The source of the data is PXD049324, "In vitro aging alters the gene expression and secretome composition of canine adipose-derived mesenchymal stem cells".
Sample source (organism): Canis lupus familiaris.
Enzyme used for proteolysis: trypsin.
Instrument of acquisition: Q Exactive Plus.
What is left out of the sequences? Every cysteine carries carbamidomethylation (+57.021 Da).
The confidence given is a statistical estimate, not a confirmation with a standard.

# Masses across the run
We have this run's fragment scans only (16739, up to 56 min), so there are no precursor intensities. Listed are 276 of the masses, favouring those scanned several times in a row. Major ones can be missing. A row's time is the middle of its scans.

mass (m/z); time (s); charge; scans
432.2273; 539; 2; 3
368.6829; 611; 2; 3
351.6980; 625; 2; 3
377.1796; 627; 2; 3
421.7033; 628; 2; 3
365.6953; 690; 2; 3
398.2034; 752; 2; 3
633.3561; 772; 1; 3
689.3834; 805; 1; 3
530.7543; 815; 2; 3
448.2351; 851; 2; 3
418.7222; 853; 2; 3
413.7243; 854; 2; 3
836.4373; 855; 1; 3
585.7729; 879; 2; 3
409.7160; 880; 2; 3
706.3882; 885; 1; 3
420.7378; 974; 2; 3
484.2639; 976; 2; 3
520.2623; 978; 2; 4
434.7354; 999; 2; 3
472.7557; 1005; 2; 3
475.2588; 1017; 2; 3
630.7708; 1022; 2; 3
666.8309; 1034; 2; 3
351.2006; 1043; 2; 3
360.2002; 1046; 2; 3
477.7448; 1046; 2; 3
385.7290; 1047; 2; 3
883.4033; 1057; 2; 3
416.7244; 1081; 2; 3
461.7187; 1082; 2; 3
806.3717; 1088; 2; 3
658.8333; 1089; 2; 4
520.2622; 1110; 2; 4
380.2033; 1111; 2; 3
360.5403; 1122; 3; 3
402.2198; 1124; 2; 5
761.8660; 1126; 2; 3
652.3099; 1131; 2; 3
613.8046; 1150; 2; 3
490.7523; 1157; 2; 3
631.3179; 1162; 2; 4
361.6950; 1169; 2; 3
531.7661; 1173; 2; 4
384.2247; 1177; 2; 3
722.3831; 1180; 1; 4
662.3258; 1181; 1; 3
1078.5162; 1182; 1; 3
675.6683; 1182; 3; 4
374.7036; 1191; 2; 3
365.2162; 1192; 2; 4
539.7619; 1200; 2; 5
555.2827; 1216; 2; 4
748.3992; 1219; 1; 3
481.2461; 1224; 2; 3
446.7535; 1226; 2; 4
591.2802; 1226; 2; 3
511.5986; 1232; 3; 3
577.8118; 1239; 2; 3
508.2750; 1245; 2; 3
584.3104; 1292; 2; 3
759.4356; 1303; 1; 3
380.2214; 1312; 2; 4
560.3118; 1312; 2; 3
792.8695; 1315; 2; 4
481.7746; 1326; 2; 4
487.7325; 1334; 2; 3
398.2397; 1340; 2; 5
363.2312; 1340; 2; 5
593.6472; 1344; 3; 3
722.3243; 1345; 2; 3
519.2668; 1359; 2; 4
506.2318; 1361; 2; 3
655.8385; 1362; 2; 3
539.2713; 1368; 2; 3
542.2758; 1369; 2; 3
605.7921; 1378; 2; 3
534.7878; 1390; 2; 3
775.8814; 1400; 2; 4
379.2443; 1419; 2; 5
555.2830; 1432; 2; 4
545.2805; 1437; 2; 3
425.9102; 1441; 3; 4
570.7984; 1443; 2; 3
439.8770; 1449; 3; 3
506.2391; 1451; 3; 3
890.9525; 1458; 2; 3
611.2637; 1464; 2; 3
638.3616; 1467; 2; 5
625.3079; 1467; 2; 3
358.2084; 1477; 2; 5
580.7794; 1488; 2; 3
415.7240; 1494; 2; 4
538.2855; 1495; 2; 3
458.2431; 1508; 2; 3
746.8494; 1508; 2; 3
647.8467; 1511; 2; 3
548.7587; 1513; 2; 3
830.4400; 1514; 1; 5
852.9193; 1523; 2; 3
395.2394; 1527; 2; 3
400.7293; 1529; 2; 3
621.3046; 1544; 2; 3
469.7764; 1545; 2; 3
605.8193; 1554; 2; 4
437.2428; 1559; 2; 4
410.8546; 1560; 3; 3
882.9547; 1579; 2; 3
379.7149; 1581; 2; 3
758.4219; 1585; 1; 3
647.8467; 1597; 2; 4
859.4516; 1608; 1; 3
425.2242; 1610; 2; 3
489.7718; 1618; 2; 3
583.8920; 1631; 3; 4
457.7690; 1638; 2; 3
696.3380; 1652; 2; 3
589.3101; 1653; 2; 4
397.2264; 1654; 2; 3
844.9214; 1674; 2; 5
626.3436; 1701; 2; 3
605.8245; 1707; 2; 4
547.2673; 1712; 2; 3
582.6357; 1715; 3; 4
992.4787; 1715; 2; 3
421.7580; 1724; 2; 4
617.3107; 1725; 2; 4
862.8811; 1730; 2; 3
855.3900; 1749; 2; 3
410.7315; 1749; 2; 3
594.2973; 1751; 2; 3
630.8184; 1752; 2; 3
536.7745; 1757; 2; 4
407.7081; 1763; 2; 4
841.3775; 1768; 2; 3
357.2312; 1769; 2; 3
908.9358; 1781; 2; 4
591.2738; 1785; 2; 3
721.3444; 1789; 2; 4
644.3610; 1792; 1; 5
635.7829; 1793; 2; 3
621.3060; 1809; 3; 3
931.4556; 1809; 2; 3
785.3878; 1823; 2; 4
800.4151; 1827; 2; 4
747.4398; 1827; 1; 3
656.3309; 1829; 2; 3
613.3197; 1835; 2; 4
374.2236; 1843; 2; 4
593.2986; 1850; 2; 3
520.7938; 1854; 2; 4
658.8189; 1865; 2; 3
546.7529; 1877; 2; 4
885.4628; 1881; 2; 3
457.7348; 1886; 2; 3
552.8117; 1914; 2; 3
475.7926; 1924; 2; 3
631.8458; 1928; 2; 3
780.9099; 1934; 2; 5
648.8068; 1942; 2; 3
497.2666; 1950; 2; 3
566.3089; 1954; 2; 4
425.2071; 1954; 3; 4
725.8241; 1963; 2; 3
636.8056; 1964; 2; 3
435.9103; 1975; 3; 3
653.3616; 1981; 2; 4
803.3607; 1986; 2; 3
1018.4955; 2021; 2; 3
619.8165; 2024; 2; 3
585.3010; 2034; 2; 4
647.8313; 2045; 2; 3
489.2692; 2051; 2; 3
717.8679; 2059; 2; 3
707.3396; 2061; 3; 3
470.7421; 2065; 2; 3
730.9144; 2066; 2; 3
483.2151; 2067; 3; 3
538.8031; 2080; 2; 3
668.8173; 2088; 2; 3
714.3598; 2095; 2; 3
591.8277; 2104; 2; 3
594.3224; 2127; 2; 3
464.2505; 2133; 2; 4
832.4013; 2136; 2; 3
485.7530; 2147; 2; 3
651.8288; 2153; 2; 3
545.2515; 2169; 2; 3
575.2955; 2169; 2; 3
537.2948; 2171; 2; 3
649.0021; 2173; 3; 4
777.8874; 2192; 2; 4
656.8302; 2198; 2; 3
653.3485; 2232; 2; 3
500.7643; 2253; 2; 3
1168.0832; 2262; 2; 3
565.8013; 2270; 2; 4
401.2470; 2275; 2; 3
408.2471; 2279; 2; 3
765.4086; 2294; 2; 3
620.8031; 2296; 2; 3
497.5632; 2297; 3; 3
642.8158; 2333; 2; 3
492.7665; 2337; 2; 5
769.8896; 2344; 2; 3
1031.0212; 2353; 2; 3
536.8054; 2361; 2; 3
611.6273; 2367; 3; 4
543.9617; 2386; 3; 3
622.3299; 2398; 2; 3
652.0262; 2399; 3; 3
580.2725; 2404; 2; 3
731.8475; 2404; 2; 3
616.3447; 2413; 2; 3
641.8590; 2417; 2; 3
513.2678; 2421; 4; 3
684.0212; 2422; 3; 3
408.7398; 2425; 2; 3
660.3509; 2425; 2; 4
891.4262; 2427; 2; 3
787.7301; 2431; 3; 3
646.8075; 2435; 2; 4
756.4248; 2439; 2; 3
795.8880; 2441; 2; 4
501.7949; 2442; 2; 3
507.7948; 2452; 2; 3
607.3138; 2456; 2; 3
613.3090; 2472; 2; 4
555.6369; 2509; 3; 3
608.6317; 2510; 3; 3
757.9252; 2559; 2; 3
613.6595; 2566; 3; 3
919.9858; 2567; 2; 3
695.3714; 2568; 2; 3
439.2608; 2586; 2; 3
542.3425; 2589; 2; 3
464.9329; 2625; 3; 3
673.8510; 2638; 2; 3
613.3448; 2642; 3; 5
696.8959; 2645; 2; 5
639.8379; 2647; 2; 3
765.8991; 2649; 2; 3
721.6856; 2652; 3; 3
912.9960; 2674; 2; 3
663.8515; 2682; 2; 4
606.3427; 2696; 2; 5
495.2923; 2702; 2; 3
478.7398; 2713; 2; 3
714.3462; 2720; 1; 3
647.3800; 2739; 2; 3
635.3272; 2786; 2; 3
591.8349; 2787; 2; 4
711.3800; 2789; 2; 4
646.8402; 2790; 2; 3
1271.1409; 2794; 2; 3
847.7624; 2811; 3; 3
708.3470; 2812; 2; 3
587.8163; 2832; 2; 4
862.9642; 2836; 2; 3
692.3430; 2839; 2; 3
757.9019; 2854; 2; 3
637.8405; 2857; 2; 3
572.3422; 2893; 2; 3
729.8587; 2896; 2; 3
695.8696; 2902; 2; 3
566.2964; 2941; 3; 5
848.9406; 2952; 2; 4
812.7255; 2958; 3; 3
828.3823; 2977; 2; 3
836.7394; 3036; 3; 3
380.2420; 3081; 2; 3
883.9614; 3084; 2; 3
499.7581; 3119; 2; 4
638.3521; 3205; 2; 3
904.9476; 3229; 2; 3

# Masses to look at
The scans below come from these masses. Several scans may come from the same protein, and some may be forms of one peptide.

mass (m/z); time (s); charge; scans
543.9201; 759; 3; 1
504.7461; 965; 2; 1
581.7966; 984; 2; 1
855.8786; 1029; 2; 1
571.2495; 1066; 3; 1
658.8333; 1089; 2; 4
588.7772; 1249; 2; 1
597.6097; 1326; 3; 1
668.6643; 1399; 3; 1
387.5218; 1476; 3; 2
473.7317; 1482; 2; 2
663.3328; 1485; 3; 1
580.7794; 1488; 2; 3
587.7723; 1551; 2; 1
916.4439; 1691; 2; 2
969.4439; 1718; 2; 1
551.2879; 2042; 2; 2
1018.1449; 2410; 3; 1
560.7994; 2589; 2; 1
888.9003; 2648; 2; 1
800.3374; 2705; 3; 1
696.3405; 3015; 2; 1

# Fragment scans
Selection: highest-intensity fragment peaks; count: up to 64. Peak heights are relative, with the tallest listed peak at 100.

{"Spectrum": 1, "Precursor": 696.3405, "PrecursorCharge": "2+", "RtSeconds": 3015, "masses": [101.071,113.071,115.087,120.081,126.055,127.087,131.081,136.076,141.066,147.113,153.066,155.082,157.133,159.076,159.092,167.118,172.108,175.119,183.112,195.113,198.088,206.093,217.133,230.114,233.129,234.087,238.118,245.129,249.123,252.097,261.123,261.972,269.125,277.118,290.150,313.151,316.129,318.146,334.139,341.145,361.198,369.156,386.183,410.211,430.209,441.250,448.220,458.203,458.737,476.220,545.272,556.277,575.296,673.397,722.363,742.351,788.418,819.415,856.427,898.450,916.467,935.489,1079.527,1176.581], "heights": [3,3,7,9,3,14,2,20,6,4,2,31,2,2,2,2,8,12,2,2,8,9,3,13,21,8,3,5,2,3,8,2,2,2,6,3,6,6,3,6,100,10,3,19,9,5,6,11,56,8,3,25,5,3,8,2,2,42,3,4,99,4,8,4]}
Explained peaks: 361.198: y2, 916.467: b9, 458.737: y7 2+, 819.415: y6, 155.082: internal-GP, 556.277: internal-PPFVD, 233.129: internal-PY-CO, 136.076: imm. Y, 410.211: y6 2+, 127.087: internal-GP-CO, 175.119: y1, 458.203: b5-H2O, 120.081: imm. F, 476.220: b5, 1079.527: y8, 261.123: internal-PY, 198.088: b3-H2O, 722.363: y5, 141.066: b2-H2O, 318.146: internal-GPY, 448.220: a5, 575.296: y4, 245.129: internal-PF, 441.250: internal-PPFV, 898.450: b9-H2O, 1176.581: y9, 313.151: b4, 217.133: internal-PF-CO, 159.076: b2, 159.092: imm. W, 131.081: a2, 167.118: internal-PP-CO, 195.113: internal-PP, 742.351: internal-PPFVDW
Putative IDs:
1. GTGPYPPFVDWR, probability 0.99

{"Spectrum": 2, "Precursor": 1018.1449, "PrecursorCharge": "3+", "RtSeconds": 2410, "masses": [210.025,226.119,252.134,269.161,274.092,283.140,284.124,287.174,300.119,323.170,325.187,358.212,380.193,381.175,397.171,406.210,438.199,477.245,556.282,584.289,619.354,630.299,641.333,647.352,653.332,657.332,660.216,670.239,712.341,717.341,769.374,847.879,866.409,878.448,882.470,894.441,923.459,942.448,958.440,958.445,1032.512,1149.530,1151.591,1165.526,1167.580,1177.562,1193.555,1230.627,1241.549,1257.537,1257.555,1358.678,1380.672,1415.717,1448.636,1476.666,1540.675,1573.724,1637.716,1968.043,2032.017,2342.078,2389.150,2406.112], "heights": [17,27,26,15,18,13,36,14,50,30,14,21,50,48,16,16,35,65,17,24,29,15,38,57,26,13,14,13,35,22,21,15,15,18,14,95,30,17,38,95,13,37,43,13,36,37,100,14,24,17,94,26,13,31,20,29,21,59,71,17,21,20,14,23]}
Explained peaks: 1193.555: y13-CH4SO, 894.441: y10-CH4SO, 1257.555: y13, 1637.716: y17, 477.245: internal-PGPPGA, 1573.724: y17-CH4SO, 647.352: b8, 300.119: internal-GEP(+15.99), 380.193: internal-PGPQ, 381.175: internal-PPGE, 958.440: y10, 284.124: internal-PGE, 1415.717: b16, 323.170: internal-PPGA, 619.354: a8, 1476.666: y16-CH4SO, 226.119: internal-PGA, 1358.678: b15, 252.134: internal-PGP, 2406.112: y25, 717.341: y7, 1540.675: y16, 2342.078: y25-CH4SO, 397.171: internal-PGEP(+15.99), 406.210: internal-PGPPG, 630.299: y6, 847.879: y18 2+, 325.187: b4, 1230.627: b14, 283.140: internal-GPQ
Putative IDs:
1. GLPGPPGAPGPQGFQGPPGEP(+15.99)GEP(+15.99)GASGPM(+15.99)GPR, probability 0.35

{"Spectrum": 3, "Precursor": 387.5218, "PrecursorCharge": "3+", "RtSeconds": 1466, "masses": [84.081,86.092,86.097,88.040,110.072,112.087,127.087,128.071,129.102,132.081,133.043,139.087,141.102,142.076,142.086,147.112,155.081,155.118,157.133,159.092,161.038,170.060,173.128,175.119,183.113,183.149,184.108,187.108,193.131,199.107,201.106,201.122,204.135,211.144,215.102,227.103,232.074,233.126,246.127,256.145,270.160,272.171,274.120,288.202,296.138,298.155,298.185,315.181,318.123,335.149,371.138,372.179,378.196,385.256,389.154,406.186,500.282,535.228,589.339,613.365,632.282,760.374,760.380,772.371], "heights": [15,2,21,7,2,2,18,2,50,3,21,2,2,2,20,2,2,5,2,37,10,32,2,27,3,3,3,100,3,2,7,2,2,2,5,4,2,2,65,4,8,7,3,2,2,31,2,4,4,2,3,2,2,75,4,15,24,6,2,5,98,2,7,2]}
Explained peaks: 187.108: a2, 632.282: y5, 159.092: imm. W, 175.119: y1, 133.043: imm. C(cam), 406.186: y3, 84.081: imm. K-NH3, 760.380: y6, 88.040: a1, 535.228: y4, 215.102: b2, 318.123: y2-NH3, 112.087: imm. R-NH3, 335.149: y2, 372.179: y6-NH3 2+
Putative IDs:
1. DVWKPEACR, probability 0.99

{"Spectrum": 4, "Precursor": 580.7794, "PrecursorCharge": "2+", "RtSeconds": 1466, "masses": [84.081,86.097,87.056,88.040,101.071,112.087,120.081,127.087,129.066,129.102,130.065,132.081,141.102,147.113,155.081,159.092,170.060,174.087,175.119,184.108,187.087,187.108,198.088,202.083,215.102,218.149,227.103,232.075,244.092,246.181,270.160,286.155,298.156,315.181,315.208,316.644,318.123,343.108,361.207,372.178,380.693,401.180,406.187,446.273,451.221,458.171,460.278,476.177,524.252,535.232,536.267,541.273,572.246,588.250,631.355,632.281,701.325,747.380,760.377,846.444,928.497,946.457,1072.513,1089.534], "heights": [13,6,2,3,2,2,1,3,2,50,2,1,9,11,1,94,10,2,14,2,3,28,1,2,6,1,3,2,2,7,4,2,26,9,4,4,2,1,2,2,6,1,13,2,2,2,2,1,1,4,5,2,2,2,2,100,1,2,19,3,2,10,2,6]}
Same neutral mass as scan 3, in a different charge state and at about the same time. Recurring here: scan 3's b2, y1, y3, y4, y5 and y6.
Explained peaks: 632.281: y5, 159.092: imm. W, 187.108: a2, 760.377: y6, 175.119: y1, 406.187: y3, 84.081: imm. K-NH3, 946.457: y7, 315.181: internal-WK, 380.693: y6 2+, 215.102: b2, 316.644: y5 2+, 535.232: y4, 88.040: a1, 227.103: internal-PE, 318.123: y2-NH3, 232.075: internal-AC, 372.178: y6-NH3 2+, 112.087: imm. R-NH3, 458.171: internal-PEAC, 541.273: internal-WKPE, 286.155: internal-VW, 401.180: b3
Putative IDs:
1. DVWKPEACR, probability 0.99

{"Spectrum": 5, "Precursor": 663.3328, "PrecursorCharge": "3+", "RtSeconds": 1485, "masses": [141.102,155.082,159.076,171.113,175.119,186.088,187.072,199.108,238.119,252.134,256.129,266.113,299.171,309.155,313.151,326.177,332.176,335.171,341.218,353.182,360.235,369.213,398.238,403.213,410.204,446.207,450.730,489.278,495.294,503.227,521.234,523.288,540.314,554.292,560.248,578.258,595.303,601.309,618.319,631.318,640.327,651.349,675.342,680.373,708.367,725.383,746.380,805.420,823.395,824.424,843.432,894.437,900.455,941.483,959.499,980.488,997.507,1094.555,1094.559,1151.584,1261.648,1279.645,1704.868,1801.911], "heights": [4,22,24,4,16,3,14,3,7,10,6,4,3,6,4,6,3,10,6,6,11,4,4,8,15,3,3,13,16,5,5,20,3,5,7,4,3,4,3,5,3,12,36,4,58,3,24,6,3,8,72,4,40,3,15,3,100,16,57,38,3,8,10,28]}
Explained peaks: 997.507: y10, 843.432: y8, 1094.559: y11, 900.455: y9, 1151.584: y12, 675.342: y6, 1801.911: y19, 746.380: y7, 159.076: a2, 155.082: internal-PG, 523.288: internal-PGPTGI, 175.119: y1, 410.204: internal-PGPTG, 187.072: b2, 489.278: y4, 360.235: y3, 252.134: internal-PGP, 1704.868: y18, 824.424: y17 2+, 1279.645: y13, 256.129: a3, 309.155: internal-GPPG, 353.182: internal-PGPT, 631.318: y13-H2O 2+, 521.234: b6-H2O, 554.292: internal-PTGIQG, 369.213: internal-PTGI, 578.258: b7-H2O, 601.309: y19 3+, 171.113: internal-GI, 266.113: b3-H2O, 313.151: internal-GPTG, 894.437: b10, 618.319: y5, 199.108: internal-PT, 640.327: y13 2+, 186.088: internal-QG, 725.383: y15 2+, 980.488: y10-NH3, 299.171: internal-GIQ, 450.730: y9 2+
Putative IDs:
1. GEPGPTGIQGPPGPAGEEGKR, probability 0.99

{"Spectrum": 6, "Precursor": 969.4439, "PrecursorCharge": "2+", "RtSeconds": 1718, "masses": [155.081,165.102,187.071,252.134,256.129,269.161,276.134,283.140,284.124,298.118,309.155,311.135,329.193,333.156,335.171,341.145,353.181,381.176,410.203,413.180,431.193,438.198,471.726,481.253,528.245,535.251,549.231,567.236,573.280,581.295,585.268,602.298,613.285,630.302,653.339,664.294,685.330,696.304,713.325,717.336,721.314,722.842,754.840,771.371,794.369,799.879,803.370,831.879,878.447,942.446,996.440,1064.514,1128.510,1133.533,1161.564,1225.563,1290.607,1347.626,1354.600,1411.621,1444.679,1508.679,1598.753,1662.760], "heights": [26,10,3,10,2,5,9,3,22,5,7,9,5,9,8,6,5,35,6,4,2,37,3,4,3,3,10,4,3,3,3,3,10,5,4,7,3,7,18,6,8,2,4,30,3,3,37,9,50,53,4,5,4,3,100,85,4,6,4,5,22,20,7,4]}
Explained peaks: 1161.564: y13-CH4SO, 1225.563: y13, 942.446: y10, 878.447: y10-CH4SO, 803.370: y17 2+, 438.198: internal-PGEPG, 381.176: internal-PPGE, 771.371: y17-CH4SO 2+, 284.124: internal-PGE, 1444.679: y16-CH4SO, 1508.679: y16, 713.325: b7, 252.134: internal-GPP, 613.285: y13 2+, 276.134: b2, 333.156: b3, 831.879: y18 2+, 696.304: b7-NH3, 1598.753: y18-CH4SO, 309.155: internal-GPPG, 1347.626: y15-CH4SO, 717.336: y7, 341.145: internal-GEPG, 1411.621: y15, 329.193: y3, 1064.514: y12-CH4SO, 630.302: y6, 1290.607: y14-CH4SO, 413.180: b4-NH3, 754.840: y16 2+, 996.440: b10, 567.236: internal-PGEPGE, 1354.600: y14, 1128.510: y12, 1662.760: y18, 653.339: y7-CH4SO, 799.879: y18-CH4SO 2+, 283.140: internal-QGP, 471.726: y10 2+, 685.330: a7, 794.369: y17-H2O 2+, 573.280: y5, 535.251: internal-PPGEPG, 722.842: y16-CH4SO 2+
Putative IDs:
1. FQGPPGEPGEPGASGPM(+15.99)GPR, probability 0.90
2. FQGPPGEPGEPGASGP(+15.99)MGPR, probability 0.10

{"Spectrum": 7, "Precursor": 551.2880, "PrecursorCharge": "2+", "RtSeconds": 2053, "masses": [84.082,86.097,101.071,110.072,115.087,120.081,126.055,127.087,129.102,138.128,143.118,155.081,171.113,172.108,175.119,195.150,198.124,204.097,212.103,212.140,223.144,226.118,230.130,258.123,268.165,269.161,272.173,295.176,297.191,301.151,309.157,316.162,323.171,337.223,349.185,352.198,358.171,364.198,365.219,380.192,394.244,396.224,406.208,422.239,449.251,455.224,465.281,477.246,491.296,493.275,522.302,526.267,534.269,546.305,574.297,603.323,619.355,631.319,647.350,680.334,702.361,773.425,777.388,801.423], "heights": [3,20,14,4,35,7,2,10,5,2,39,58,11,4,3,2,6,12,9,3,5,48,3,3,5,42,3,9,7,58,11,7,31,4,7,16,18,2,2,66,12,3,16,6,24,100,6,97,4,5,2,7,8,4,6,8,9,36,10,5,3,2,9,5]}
Explained peaks: 455.224: y5, 477.246: internal-PGPPGA, 380.192: internal-PGPQ, 301.151: y3, 226.118: internal-PGA, 143.118: a2, 323.171: internal-PPGA, 86.097: imm. L/I, 358.171: y4, 406.208: internal-PGPPG, 101.071: imm. Q, 394.244: a5, 204.097: y2, 309.157: internal-GPPG, 171.113: b2, 647.350: b8, 777.388: y9, 619.355: a8, 349.185: internal-PGPP, 422.239: b5, 801.423: b10, 680.334: y8, 268.165: b3, 365.219: internal-LPGP, 773.425: a10
Putative IDs:
1. GLPGPPGAPGPQG, probability 0.99

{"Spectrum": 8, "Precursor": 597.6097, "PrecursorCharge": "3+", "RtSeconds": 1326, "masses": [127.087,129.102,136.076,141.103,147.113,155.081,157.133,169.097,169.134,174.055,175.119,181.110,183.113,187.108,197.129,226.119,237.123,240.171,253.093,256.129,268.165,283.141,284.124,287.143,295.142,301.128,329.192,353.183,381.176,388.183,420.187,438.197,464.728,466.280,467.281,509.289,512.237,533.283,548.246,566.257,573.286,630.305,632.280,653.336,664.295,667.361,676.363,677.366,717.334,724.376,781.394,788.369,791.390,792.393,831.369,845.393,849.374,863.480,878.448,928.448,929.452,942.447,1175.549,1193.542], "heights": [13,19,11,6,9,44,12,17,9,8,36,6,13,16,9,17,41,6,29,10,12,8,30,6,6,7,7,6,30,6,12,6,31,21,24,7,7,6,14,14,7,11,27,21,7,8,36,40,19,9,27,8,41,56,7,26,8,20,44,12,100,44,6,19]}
Against scan 6, the neutral mass is about 147.07 Da lighter. The peaks in common include scan 6's y3, y5, y6, y7 and y10. Shifted by that mass: that scan's b7 to 566.257 (b6 here), b10 to 849.374 (b9 here).
Explained peaks: 878.448: y10-CH4SO, 942.447: y10, 175.119: y1, 781.394: y9-CH4SO, 845.393: y9, 653.336: y7-CH4SO, 717.334: y7, 548.246: b6-H2O, 566.257: b6, 420.187: b5-NH3, 630.305: y6, 724.376: y8-CH4SO, 788.369: y8, 849.374: b9, 283.141: b3, 329.192: y3, 573.286: y5, 831.369: b9-H2O, 287.143: y5 2+
Putative IDs:
1. QGPPGEPGEPGASGPM(+15.99)GPR, probability 0.90
2. QGPPGEPGEPGASGP(+15.99)MGPR, probability 0.10

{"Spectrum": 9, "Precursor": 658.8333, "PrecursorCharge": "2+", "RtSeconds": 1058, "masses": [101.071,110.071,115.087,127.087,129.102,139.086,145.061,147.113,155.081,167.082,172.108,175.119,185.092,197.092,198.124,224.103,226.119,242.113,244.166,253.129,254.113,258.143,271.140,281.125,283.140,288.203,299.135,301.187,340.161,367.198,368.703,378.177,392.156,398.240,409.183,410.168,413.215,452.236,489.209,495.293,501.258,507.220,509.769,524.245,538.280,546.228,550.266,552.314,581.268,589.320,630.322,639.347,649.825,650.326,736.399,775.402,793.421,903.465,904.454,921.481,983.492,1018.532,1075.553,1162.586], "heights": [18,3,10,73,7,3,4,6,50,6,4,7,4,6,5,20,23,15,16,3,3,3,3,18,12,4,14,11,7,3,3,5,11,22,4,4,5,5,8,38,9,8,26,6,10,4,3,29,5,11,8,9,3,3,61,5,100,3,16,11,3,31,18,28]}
Explained peaks: 793.421: y9, 127.087: a2, 736.399: y8, 155.081: b2, 495.293: y5, 1018.532: y11, 552.314: y6, 1162.586: y13, 509.769: y11 2+, 226.119: internal-PQ, 398.240: y4, 224.103: b3-H2O, 1075.553: y12, 101.071: imm. Q, 281.125: b4-H2O, 244.166: y2, 904.454: y10-NH3, 242.113: b3, 299.135: b4, 283.140: internal-GPQ, 301.187: y3, 921.481: y10, 538.280: y12 2+, 501.258: y11-NH3 2+, 639.347: y7, 630.322: y14 2+, 507.220: b6-NH3, 129.102: y1-H2O, 340.161: internal-GPQG, 524.245: b6, 167.082: internal-PS-H2O, 147.113: y1, 378.177: b5-H2O, 198.124: internal-PQ-CO, 452.236: y10-H2O 2+, 581.268: b7, 145.061: internal-SG, 185.092: internal-PS, 650.326: prec-NH3 2+, 903.465: y10-H2O, 368.703: y8 2+, 649.825: prec-H2O 2+, 271.140: a4
Putative IDs:
1. GPSGPQGPSGPPGPK, probability 0.99

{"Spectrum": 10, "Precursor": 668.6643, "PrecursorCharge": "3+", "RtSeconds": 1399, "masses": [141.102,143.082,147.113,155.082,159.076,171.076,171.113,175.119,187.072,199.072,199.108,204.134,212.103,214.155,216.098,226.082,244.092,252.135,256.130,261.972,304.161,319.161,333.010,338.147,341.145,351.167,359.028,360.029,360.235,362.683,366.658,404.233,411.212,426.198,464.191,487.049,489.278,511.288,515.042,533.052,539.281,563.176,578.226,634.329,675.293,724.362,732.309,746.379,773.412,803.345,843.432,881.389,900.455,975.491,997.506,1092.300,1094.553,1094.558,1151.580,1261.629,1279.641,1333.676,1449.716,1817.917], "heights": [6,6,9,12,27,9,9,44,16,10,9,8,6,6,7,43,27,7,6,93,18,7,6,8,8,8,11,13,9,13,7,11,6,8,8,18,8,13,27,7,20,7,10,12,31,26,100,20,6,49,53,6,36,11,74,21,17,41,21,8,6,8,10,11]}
Explained peaks: 997.506: y10, 843.432: y8, 175.119: y1, 1094.558: y11, 900.455: y9, 159.076: a2, 1151.580: y12, 746.379: y7, 539.281: internal-P(+15.99)GPTGI, 187.072: b2, 1817.917: y19, 360.235: y3, 426.198: internal-P(+15.99)GPTG, 489.278: y4, 1261.629: y13-H2O, 252.135: internal-GPP, 1279.641: y13, 256.130: internal-GPT
Putative IDs:
1. GEP(+15.99)GPTGIQGPPGPAGEEGKR, probability 0.35
2. GEPGP(+15.99)TGIQGPPGPAGEEGKR, probability 0.20

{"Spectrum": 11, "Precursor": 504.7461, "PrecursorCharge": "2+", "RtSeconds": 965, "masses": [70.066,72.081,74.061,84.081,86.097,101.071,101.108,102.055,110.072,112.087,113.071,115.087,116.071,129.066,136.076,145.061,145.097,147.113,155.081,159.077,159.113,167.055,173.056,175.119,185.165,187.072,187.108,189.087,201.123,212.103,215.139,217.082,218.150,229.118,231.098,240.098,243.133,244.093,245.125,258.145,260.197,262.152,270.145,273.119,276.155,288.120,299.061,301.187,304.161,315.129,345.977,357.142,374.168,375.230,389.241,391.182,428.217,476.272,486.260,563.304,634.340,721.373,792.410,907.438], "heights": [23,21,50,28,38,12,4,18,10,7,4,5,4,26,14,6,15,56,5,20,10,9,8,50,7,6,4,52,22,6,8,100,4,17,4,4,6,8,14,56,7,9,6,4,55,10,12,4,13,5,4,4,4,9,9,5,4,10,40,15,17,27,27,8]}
Explained peaks: 217.082: b2, 147.113: y1, 258.145: y2-H2O, 276.155: y2, 189.087: a2, 74.061: a1, 86.097: imm. L/I, 84.081: imm. K-NH3, 792.410: y8, 721.373: y7, 201.123: internal-SL, 159.077: internal-AS, 102.055: imm. E, 634.340: y6, 563.304: y5, 288.120: b3, 476.272: y4, 389.241: y3, 215.139: internal-LE-CO, 907.438: y9, 243.133: internal-LE, 187.072: internal-DA, 101.108: imm. K, 357.142: b4-H2O
Putative IDs:
1. TDASASSLEK, probability 0.99

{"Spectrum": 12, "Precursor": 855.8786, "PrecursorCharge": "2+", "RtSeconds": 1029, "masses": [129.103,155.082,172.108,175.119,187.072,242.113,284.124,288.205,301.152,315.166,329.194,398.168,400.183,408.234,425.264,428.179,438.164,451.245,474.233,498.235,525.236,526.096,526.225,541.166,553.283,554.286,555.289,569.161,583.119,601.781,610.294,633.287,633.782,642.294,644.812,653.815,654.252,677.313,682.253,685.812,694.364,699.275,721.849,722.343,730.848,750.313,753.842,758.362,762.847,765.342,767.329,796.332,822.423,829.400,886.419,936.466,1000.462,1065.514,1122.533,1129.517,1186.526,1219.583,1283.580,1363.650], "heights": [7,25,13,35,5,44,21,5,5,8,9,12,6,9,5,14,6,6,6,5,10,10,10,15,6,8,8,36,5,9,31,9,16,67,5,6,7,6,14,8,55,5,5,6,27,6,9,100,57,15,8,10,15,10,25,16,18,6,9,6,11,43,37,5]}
Explained peaks: 758.362: y7, 642.294: y13 2+, 762.847: y16 2+, 694.364: y7-CH4SO, 242.113: internal-PGS, 1219.583: y13-CH4SO, 1283.580: y13, 175.119: y1, 610.294: y13-CH4SO 2+, 730.848: y16-CH4SO 2+, 886.419: y9, 155.082: internal-PG, 284.124: b3, 1000.462: y10, 936.466: y10-CH4SO, 633.782: y13-NH3 2+, 822.423: y9-CH4SO, 428.179: b5, 398.168: internal-PGEN, 1186.526: y12, 829.400: y8, 526.225: internal-PGENGA, 525.236: b6, 753.842: y16-H2O 2+, 329.194: y3, 633.287: y13-H2O 2+, 1122.533: y12-CH4SO, 685.812: y14 2+, 1065.514: y11-CH4SO, 400.183: a5, 653.815: y14-CH4SO 2+, 187.072: b2
Putative IDs:
1. GEPGSPGENGAPGQM(+15.99)GPR, probability 0.99

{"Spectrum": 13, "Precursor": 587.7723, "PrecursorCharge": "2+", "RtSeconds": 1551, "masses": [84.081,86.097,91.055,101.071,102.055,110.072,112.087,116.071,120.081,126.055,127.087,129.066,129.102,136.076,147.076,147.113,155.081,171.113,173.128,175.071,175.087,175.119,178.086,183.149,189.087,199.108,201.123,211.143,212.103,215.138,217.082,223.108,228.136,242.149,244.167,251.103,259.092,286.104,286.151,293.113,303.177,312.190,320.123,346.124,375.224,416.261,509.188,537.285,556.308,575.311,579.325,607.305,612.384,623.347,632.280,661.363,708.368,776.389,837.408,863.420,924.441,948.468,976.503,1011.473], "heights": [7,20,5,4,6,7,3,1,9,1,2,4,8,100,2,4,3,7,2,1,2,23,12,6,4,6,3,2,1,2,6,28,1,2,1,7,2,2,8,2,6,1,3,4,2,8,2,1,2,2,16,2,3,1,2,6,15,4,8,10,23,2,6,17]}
Explained peaks: 136.076: imm. Y, 223.108: a2, 924.441: y7, 175.119: y1, 86.097: imm. L/I, 1011.473: y8, 579.325: y4, 708.368: y5, 837.408: y6, 416.261: y3, 286.151: y2-NH3, 251.103: b2, 303.177: y2, 102.055: imm. E, 217.082: internal-SE, 189.087: internal-SE-CO, 101.071: imm. Q, 346.124: internal-SEE, 320.123: b3-H2O, 112.087: imm. R-NH3, 242.149: internal-LQ, 259.092: internal-EE, 293.113: internal-EY, 509.188: internal-SEEY, 147.076: internal-SS-CO, 175.071: internal-SS
Putative IDs:
1. YSSEEYLQR, probability 0.99

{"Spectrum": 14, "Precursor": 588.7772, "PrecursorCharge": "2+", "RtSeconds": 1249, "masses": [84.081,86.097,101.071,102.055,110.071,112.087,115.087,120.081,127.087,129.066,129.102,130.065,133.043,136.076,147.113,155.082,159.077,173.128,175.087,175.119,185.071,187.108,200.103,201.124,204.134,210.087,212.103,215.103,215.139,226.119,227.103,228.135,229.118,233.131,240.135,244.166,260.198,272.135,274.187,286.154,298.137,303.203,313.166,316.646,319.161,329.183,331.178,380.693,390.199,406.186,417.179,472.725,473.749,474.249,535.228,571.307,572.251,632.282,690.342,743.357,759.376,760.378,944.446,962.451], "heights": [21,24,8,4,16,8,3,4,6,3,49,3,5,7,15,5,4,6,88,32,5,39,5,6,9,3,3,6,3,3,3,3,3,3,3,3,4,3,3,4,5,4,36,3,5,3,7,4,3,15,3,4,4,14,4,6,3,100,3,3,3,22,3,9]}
Against scan 4, this peptide measures about 16.00 Da heavier. The peaks in common include scan 4's b2, y1, y3, y4, y5, y5 2+, y6 and y6 2+. Moved by the same mass: that scan's b3 to 417.179, y7 to 962.451.
Explained peaks: 632.282: y5, 187.108: a2, 175.119: y1, 760.378: y6, 84.081: imm. K-NH3, 406.186: y3, 962.451: y7, 112.087: imm. R-NH3, 215.103: b2, 298.137: internal-PEA, 133.043: imm. C(cam), 380.693: y6 2+, 102.055: imm. E, 472.725: y7-H2O 2+, 535.228: y4, 743.357: y6-NH3, 316.646: y5 2+, 417.179: b3, 944.446: y7-H2O
Putative IDs:
1. DVW(+15.99)KPEACR, probability 0.90

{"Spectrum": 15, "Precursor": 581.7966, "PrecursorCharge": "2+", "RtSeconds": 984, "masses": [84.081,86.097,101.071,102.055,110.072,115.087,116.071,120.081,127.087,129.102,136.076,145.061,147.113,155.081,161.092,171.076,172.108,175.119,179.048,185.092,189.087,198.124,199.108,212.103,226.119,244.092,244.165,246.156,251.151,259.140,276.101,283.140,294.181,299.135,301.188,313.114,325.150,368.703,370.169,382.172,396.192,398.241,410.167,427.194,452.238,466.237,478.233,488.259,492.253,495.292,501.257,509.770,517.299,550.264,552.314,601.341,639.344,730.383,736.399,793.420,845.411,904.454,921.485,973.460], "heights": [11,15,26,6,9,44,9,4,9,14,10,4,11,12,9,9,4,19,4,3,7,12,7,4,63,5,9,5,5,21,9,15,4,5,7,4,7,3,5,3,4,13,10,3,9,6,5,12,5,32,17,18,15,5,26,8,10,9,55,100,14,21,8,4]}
Compared with scan 9, this peptide measures about 154.07 Da lighter. Shared peaks include scan 9's y5, y6, y7, y8, y8 2+, y9, y10 and y11 2+. Moved by the same mass: scan 9's b4 to 145.061 (b2 here), b6 to 370.169 (b4 here), b7 to 427.194 (b5 here).
Explained peaks: 793.420: y9, 226.119: internal-PQ, 736.399: y8, 495.292: y5, 552.314: y6, 101.071: imm. Q, 904.454: y10-NH3, 509.770: y11 2+, 501.257: y11-NH3 2+, 283.140: internal-GPQ, 129.102: y1-H2O, 398.241: y4, 155.081: internal-GP, 198.124: internal-PQ-CO, 147.113: y1, 84.081: imm. K-NH3, 639.344: y7, 410.167: b5-NH3, 244.165: y2, 452.238: y10-H2O 2+, 127.087: internal-GP-CO, 921.485: y10, 301.188: y3, 370.169: b4, 299.135: internal-GPSG, 145.061: b2, 185.092: internal-PS, 427.194: b5, 368.703: y8 2+
Putative IDs:
1. SGPQGPSGPPGPK, probability 0.99

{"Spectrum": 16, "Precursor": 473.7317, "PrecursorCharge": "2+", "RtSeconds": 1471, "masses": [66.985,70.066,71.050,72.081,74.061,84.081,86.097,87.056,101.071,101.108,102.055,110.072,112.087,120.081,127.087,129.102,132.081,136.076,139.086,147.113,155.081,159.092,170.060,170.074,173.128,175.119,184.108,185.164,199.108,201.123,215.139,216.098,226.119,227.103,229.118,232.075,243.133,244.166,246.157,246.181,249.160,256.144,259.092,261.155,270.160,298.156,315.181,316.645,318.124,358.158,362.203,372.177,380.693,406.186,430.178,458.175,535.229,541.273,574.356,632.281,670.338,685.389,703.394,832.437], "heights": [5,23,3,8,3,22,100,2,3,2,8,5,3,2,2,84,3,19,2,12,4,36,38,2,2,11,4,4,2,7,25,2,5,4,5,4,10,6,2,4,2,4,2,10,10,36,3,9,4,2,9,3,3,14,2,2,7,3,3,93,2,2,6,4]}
Compared with scan 3, this peptide measures about 214.09 Da lighter. Shared peaks include that scan's y1, y3, y4 and y5.
Explained peaks: 632.281: y5, 159.092: imm. W, 298.156: b2-NH3, 70.066: imm. P, 84.081: imm. K-NH3, 406.186: y3, 175.119: y1, 316.645: y5 2+, 102.055: imm. E, 535.229: y4, 318.124: y2-NH3, 541.273: b4, 380.693: y6 2+, 372.177: y6-NH3 2+, 315.181: b2, 112.087: imm. R-NH3, 101.108: imm. K
Putative IDs:
1. WKPEACR, probability 0.95

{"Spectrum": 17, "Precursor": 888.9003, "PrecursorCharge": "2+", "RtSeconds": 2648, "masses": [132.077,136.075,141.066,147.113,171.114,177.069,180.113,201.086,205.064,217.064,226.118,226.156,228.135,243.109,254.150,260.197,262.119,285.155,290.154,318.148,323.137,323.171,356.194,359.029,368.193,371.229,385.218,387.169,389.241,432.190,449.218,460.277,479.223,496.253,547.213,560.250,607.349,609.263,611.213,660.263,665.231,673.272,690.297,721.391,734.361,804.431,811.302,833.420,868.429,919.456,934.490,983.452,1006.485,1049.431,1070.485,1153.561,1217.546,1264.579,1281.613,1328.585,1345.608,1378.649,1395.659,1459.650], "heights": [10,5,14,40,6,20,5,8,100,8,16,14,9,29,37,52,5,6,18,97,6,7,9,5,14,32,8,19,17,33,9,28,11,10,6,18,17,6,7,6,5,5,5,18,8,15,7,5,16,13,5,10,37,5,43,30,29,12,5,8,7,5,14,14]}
Explained peaks: 205.064: b2, 318.148: b3, 260.197: y2, 1070.485: y9, 147.113: y1, 254.150: b3-CH4SO, 1006.485: y9-CH4SO, 432.190: b4, 371.229: y3-H2O, 243.109: internal-NQ, 1217.546: y10, 460.277: y4, 177.069: a2, 560.250: b5, 290.154: a3, 721.391: y6, 607.349: y5, 389.241: y3, 868.429: y7, 804.431: y7-CH4SO, 141.066: b2-CH4SO, 1395.659: y12-CH4SO, 368.193: b4-CH4SO, 1459.650: y12, 919.456: y8-CH4SO, 983.452: y8, 496.253: b5-CH4SO, 356.194: internal-LNQ, 228.135: internal-LN, 1328.585: y11-NH3, 201.086: internal-AE, 1345.608: y11, 171.114: internal-GL, 285.155: internal-GLN, 1281.613: y11-CH4SO, 262.119: internal-NF, 690.297: b6-NH3
Putative IDs:
1. M(+15.99)GLNQFSDM(+15.99)NFAEIK, probability 0.99

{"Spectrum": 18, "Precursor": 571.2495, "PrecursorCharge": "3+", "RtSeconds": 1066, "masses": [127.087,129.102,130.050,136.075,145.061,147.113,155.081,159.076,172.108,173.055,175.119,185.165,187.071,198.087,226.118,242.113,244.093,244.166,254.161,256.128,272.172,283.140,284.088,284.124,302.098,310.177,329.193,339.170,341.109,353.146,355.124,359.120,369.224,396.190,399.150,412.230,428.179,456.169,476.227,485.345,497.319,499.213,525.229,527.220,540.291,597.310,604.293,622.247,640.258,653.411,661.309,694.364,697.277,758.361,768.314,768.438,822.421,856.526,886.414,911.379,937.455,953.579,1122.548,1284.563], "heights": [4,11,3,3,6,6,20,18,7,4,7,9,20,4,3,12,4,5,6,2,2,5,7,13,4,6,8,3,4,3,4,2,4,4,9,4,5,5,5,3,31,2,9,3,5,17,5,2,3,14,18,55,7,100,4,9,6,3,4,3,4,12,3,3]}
Compared with scan 12, this peptide measures about 0.98 Da heavier. Shared peaks include that scan's b2, b3, b5, b6, y1, y3, y7 and y9. Shifted by that mass: that scan's y13 to 1284.563.
Explained peaks: 758.361: y7, 694.364: y7-CH4SO, 187.071: b2, 159.076: a2, 661.309: y6, 597.310: y6-CH4SO, 284.124: b3, 242.113: internal-PGS, 399.150: internal-PGEN(+0.98), 525.229: b6, 329.193: y3, 175.119: y1, 284.088: internal-GEN(+0.98)-H2O, 254.161: y2-H2O, 822.421: y9-CH4SO, 456.169: internal-PGEN(+0.98)G, 283.140: internal-PGQ, 604.293: y5, 428.179: b5, 476.227: y4, 540.291: y5-CH4SO, 244.093: internal-N(+0.98)GA, 886.414: y9, 412.230: y4-CH4SO, 937.455: y10-CH4SO, 302.098: internal-GEN(+0.98), 396.190: internal-PGSPG, 1284.563: y13, 226.118: internal-GAP, 359.120: internal-GEN(+0.98)G, 256.128: a3, 272.172: y2
Putative IDs:
1. GEPGSPGEN(+0.98)GAPGQM(+15.99)GPR, probability 0.95

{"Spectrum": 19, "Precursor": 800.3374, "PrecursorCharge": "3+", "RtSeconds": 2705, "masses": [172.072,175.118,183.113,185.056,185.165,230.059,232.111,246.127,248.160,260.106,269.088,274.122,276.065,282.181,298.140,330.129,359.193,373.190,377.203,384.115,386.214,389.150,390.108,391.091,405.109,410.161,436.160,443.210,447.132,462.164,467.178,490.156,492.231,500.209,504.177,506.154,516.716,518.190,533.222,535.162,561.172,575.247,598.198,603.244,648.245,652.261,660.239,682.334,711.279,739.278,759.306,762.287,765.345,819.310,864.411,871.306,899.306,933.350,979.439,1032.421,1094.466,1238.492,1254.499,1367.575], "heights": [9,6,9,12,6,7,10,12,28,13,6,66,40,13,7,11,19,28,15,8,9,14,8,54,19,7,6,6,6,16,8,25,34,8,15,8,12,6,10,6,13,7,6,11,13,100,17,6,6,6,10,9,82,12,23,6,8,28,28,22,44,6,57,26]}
Explained peaks: 652.261: y5, 765.345: y6, 274.122: b2, 1254.499: y10, 391.091: internal-CDD, 1094.466: y9, 276.065: internal-CD, 492.231: y4, 248.160: y2, 979.439: y8, 933.350: b8, 373.190: b3, 1367.575: y11, 864.411: y7, 1032.421: b9, 405.109: internal-CDE, 359.193: y3-H2O, 504.177: internal-LCDD, 377.203: y3, 389.150: internal-LCD, 648.245: b5, 260.106: internal-CV, 246.127: a2, 819.310: b7, 330.129: internal-DDV, 533.222: b4, 232.111: internal-CV-CO, 762.287: b6, 172.072: internal-NG, 506.154: internal-CDET, 390.108: internal-CDN, 447.132: internal-CDNG, 518.190: internal-ICDE, 535.162: internal-CVCD, 443.210: internal-DDVI
Putative IDs:
1. ICVCDNGNVLCDDVICDETK, probability 0.99

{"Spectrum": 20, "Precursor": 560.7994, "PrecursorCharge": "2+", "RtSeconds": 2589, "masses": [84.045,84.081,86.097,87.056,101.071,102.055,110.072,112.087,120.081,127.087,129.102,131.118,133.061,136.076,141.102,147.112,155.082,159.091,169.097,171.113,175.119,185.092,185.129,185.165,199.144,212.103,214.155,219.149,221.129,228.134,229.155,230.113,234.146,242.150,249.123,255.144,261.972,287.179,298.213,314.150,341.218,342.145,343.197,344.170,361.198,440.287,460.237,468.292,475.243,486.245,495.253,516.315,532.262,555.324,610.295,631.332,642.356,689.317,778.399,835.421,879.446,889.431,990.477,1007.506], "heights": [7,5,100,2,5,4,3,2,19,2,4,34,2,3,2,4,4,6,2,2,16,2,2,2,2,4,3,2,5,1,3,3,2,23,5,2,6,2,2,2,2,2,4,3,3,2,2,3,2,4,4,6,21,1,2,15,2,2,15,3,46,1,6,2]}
Explained peaks: 86.097: imm. L/I, 879.446: y7, 242.150: b2, 532.262: y4, 120.081: imm. F, 175.119: y1, 631.332: y5, 778.399: y6, 84.045: imm. Q-NH3, 159.091: imm. W, 990.477: y8-NH3, 221.129: internal-TF-CO, 249.123: internal-TF, 101.071: imm. Q, 343.197: b3, 495.253: y8-H2O 2+, 212.103: internal-QT-H2O, 230.113: internal-QT, 344.170: y2-NH3, 361.198: y2, 214.155: a2, 475.243: y3, 112.087: imm. R-NH3, 87.056: imm. N, 1007.506: y8
Putative IDs:
1. LQTFVGNWR, probability 0.99

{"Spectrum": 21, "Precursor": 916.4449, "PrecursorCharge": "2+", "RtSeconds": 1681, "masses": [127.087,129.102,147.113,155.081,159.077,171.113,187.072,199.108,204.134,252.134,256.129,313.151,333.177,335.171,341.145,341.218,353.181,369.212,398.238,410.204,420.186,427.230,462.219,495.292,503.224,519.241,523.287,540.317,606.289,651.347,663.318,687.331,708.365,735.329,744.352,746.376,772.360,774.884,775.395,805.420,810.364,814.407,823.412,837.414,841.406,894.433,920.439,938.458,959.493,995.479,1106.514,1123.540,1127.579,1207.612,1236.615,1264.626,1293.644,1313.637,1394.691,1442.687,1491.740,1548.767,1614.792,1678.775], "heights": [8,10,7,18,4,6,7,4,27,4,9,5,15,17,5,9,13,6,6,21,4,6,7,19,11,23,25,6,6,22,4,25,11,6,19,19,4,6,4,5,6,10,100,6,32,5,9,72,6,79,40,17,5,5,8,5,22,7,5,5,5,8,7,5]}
Compared with scan 5, this peptide measures about 156.10 Da lighter. Shared peaks include that scan's b2 and b10. Moved by the same mass: that scan's y3 to 204.134 (y2 here), y4 to 333.177 (y3 here), y5 to 462.219 (y4 here), y6 to 519.241 (y5 here), y8 to 687.331 (y7 here).
Explained peaks: 823.412: y18 2+, 995.479: y11, 938.458: y10, 1106.514: y12-NH3, 841.406: y9, 204.134: y2, 687.331: y7, 523.287: internal-PGPTGI, 519.241: y5, 1293.644: y14, 410.204: internal-PGPTG, 746.376: y16 2+, 744.352: y8, 155.081: internal-PG, 1123.540: y12, 333.177: y3, 353.181: internal-PGPT, 129.102: y1-H2O, 814.407: y18-H2O 2+, 256.129: a3, 920.439: y10-H2O, 1236.615: y13, 127.087: internal-PG-CO, 1548.767: y17, 147.113: y1, 1313.637: b15, 462.219: y4, 187.072: b2, 774.884: y17 2+, 171.113: internal-GI, 837.414: b9, 369.212: internal-PTGI, 1394.691: y15, 1491.740: y16, 313.151: a4, 894.433: b10, 341.145: b4, 252.134: internal-PGP, 159.077: a2, 199.108: internal-PT, 420.186: b5-H2O
Putative IDs:
1. GEPGPTGIQGPPGPAGEEGK, probability 0.99

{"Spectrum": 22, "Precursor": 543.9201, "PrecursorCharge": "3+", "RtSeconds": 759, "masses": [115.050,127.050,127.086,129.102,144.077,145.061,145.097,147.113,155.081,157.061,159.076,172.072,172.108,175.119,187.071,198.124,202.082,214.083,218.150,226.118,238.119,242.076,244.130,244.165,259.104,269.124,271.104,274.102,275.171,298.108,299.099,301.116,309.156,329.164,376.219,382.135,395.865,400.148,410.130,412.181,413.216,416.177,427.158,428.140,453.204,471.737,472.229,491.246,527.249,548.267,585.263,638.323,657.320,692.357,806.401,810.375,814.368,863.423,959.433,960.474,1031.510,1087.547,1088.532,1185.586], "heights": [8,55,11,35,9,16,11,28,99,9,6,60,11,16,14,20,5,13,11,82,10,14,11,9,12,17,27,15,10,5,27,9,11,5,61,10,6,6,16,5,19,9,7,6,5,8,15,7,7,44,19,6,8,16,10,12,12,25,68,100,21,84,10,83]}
Explained peaks: no assignments
Putative IDs: unassigned

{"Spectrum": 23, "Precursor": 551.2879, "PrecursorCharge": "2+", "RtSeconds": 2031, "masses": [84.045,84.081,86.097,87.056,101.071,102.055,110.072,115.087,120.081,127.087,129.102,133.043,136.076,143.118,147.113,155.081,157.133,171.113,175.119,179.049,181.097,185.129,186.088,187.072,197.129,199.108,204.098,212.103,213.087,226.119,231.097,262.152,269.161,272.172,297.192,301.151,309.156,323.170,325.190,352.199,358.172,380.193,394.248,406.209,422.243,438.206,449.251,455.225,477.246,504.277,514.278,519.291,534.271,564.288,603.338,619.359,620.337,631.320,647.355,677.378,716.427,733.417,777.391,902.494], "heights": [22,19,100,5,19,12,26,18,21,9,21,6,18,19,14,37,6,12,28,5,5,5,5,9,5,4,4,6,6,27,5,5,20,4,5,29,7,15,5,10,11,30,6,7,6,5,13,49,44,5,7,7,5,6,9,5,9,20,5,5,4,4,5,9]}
The same precursor as scan 7 and at about the same time. Shared peaks include scan 7's b2, b5, b8, y2, y3, y4, y5 and y9.
Explained peaks: 86.097: imm. L/I, 455.225: y5, 477.246: internal-PGPPGA, 380.193: internal-PGPQ, 301.151: y3, 226.119: internal-PGA, 84.045: imm. Q-NH3, 143.118: a2, 101.071: imm. Q, 323.170: internal-PPGA, 171.113: b2, 358.172: y4, 187.072: y2-NH3, 519.291: b6, 406.209: internal-PGPPG, 309.156: internal-GPPG, 394.248: a5, 422.243: b5, 647.355: b8, 438.206: y5-NH3, 619.359: a8, 186.088: y2-H2O, 325.190: b4, 777.391: y9, 297.192: a4, 204.098: y2
Putative IDs:
1. GLPGPPGAPGPQG, probability 0.99

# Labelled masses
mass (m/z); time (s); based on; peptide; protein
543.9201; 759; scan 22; unknown; -
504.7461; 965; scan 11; TDASASSLEK; Pro-cathepsin H (A0A8C0RUZ6)
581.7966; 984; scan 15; SGPQGPSGPPGPK; COL1A1
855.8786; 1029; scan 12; GEPGSPGENGAPGQM(+15.99)GPR; COL1A1
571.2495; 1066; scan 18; GEPGSPGEN(+0.98)GAPGQM(+15.99)GPR; COL1A1
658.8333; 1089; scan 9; GPSGPQGPSGPPGPK; COL1A1
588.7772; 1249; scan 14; DVW(+15.99)KPEACR; COL1A1
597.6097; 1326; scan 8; QGPPGEPGEPGASGPM(+15.99)GPR (site uncertain); COL1A1
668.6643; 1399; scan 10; GEP(+15.99)GPTGIQGPPGPAGEEGKR (only a guess); COL1A1, if the peptide is right
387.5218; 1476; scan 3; DVWKPEACR; COL1A1
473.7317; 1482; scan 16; WKPEACR; COL1A1
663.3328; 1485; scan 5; GEPGPTGIQGPPGPAGEEGKR; COL1A1
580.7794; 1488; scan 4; DVWKPEACR; COL1A1
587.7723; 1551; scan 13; YSSEEYLQR; Pro-cathepsin H (A0A8C0RUZ6)
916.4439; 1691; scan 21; GEPGPTGIQGPPGPAGEEGK; COL1A1
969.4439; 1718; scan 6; FQGPPGEPGEPGASGPM(+15.99)GPR (site uncertain); COL1A1
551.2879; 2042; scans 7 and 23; GLPGPPGAPGPQG; COL1A1
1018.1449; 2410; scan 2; GLPGPPGAPGPQGFQGPPGEP(+15.99)GEP(+15.99)GASGPM(+15.99)GPR (only a guess); COL1A1, if the peptide is right
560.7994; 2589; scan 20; LQTFVGNWR; Pro-cathepsin H (A0A8C0RUZ6)
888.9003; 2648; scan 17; M(+15.99)GLNQFSDM(+15.99)NFAEIK; Pro-cathepsin H (A0A8C0RUZ6)
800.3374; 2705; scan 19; ICVCDNGNVLCDDVICDETK; COL1A1
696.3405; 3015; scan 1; GTGPYPPFVDWR; Pro-cathepsin H (A0A8C0RUZ6)

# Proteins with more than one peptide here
- Scans 1, 11, 13, 17 and 20: 5 peptides of Pro-cathepsin H (A0A8C0RUZ6). These scans cover residues 23-32, 46-63, 77-91 and 112-123 of its 385 residues.
- Scans 3, 4, 5, 6, 7, 8, 9, 12, 14, 15, 16, 18, 19, 21 and 23: 11 peptides of Collagen alpha-1(I) chain (COL1A1, Q9XSJ7). These scans cover residues 47-75, 184-216, 283-300, 412-426 and 445-465 of its 1460 residues. Scans 2 and 10 may belong here too.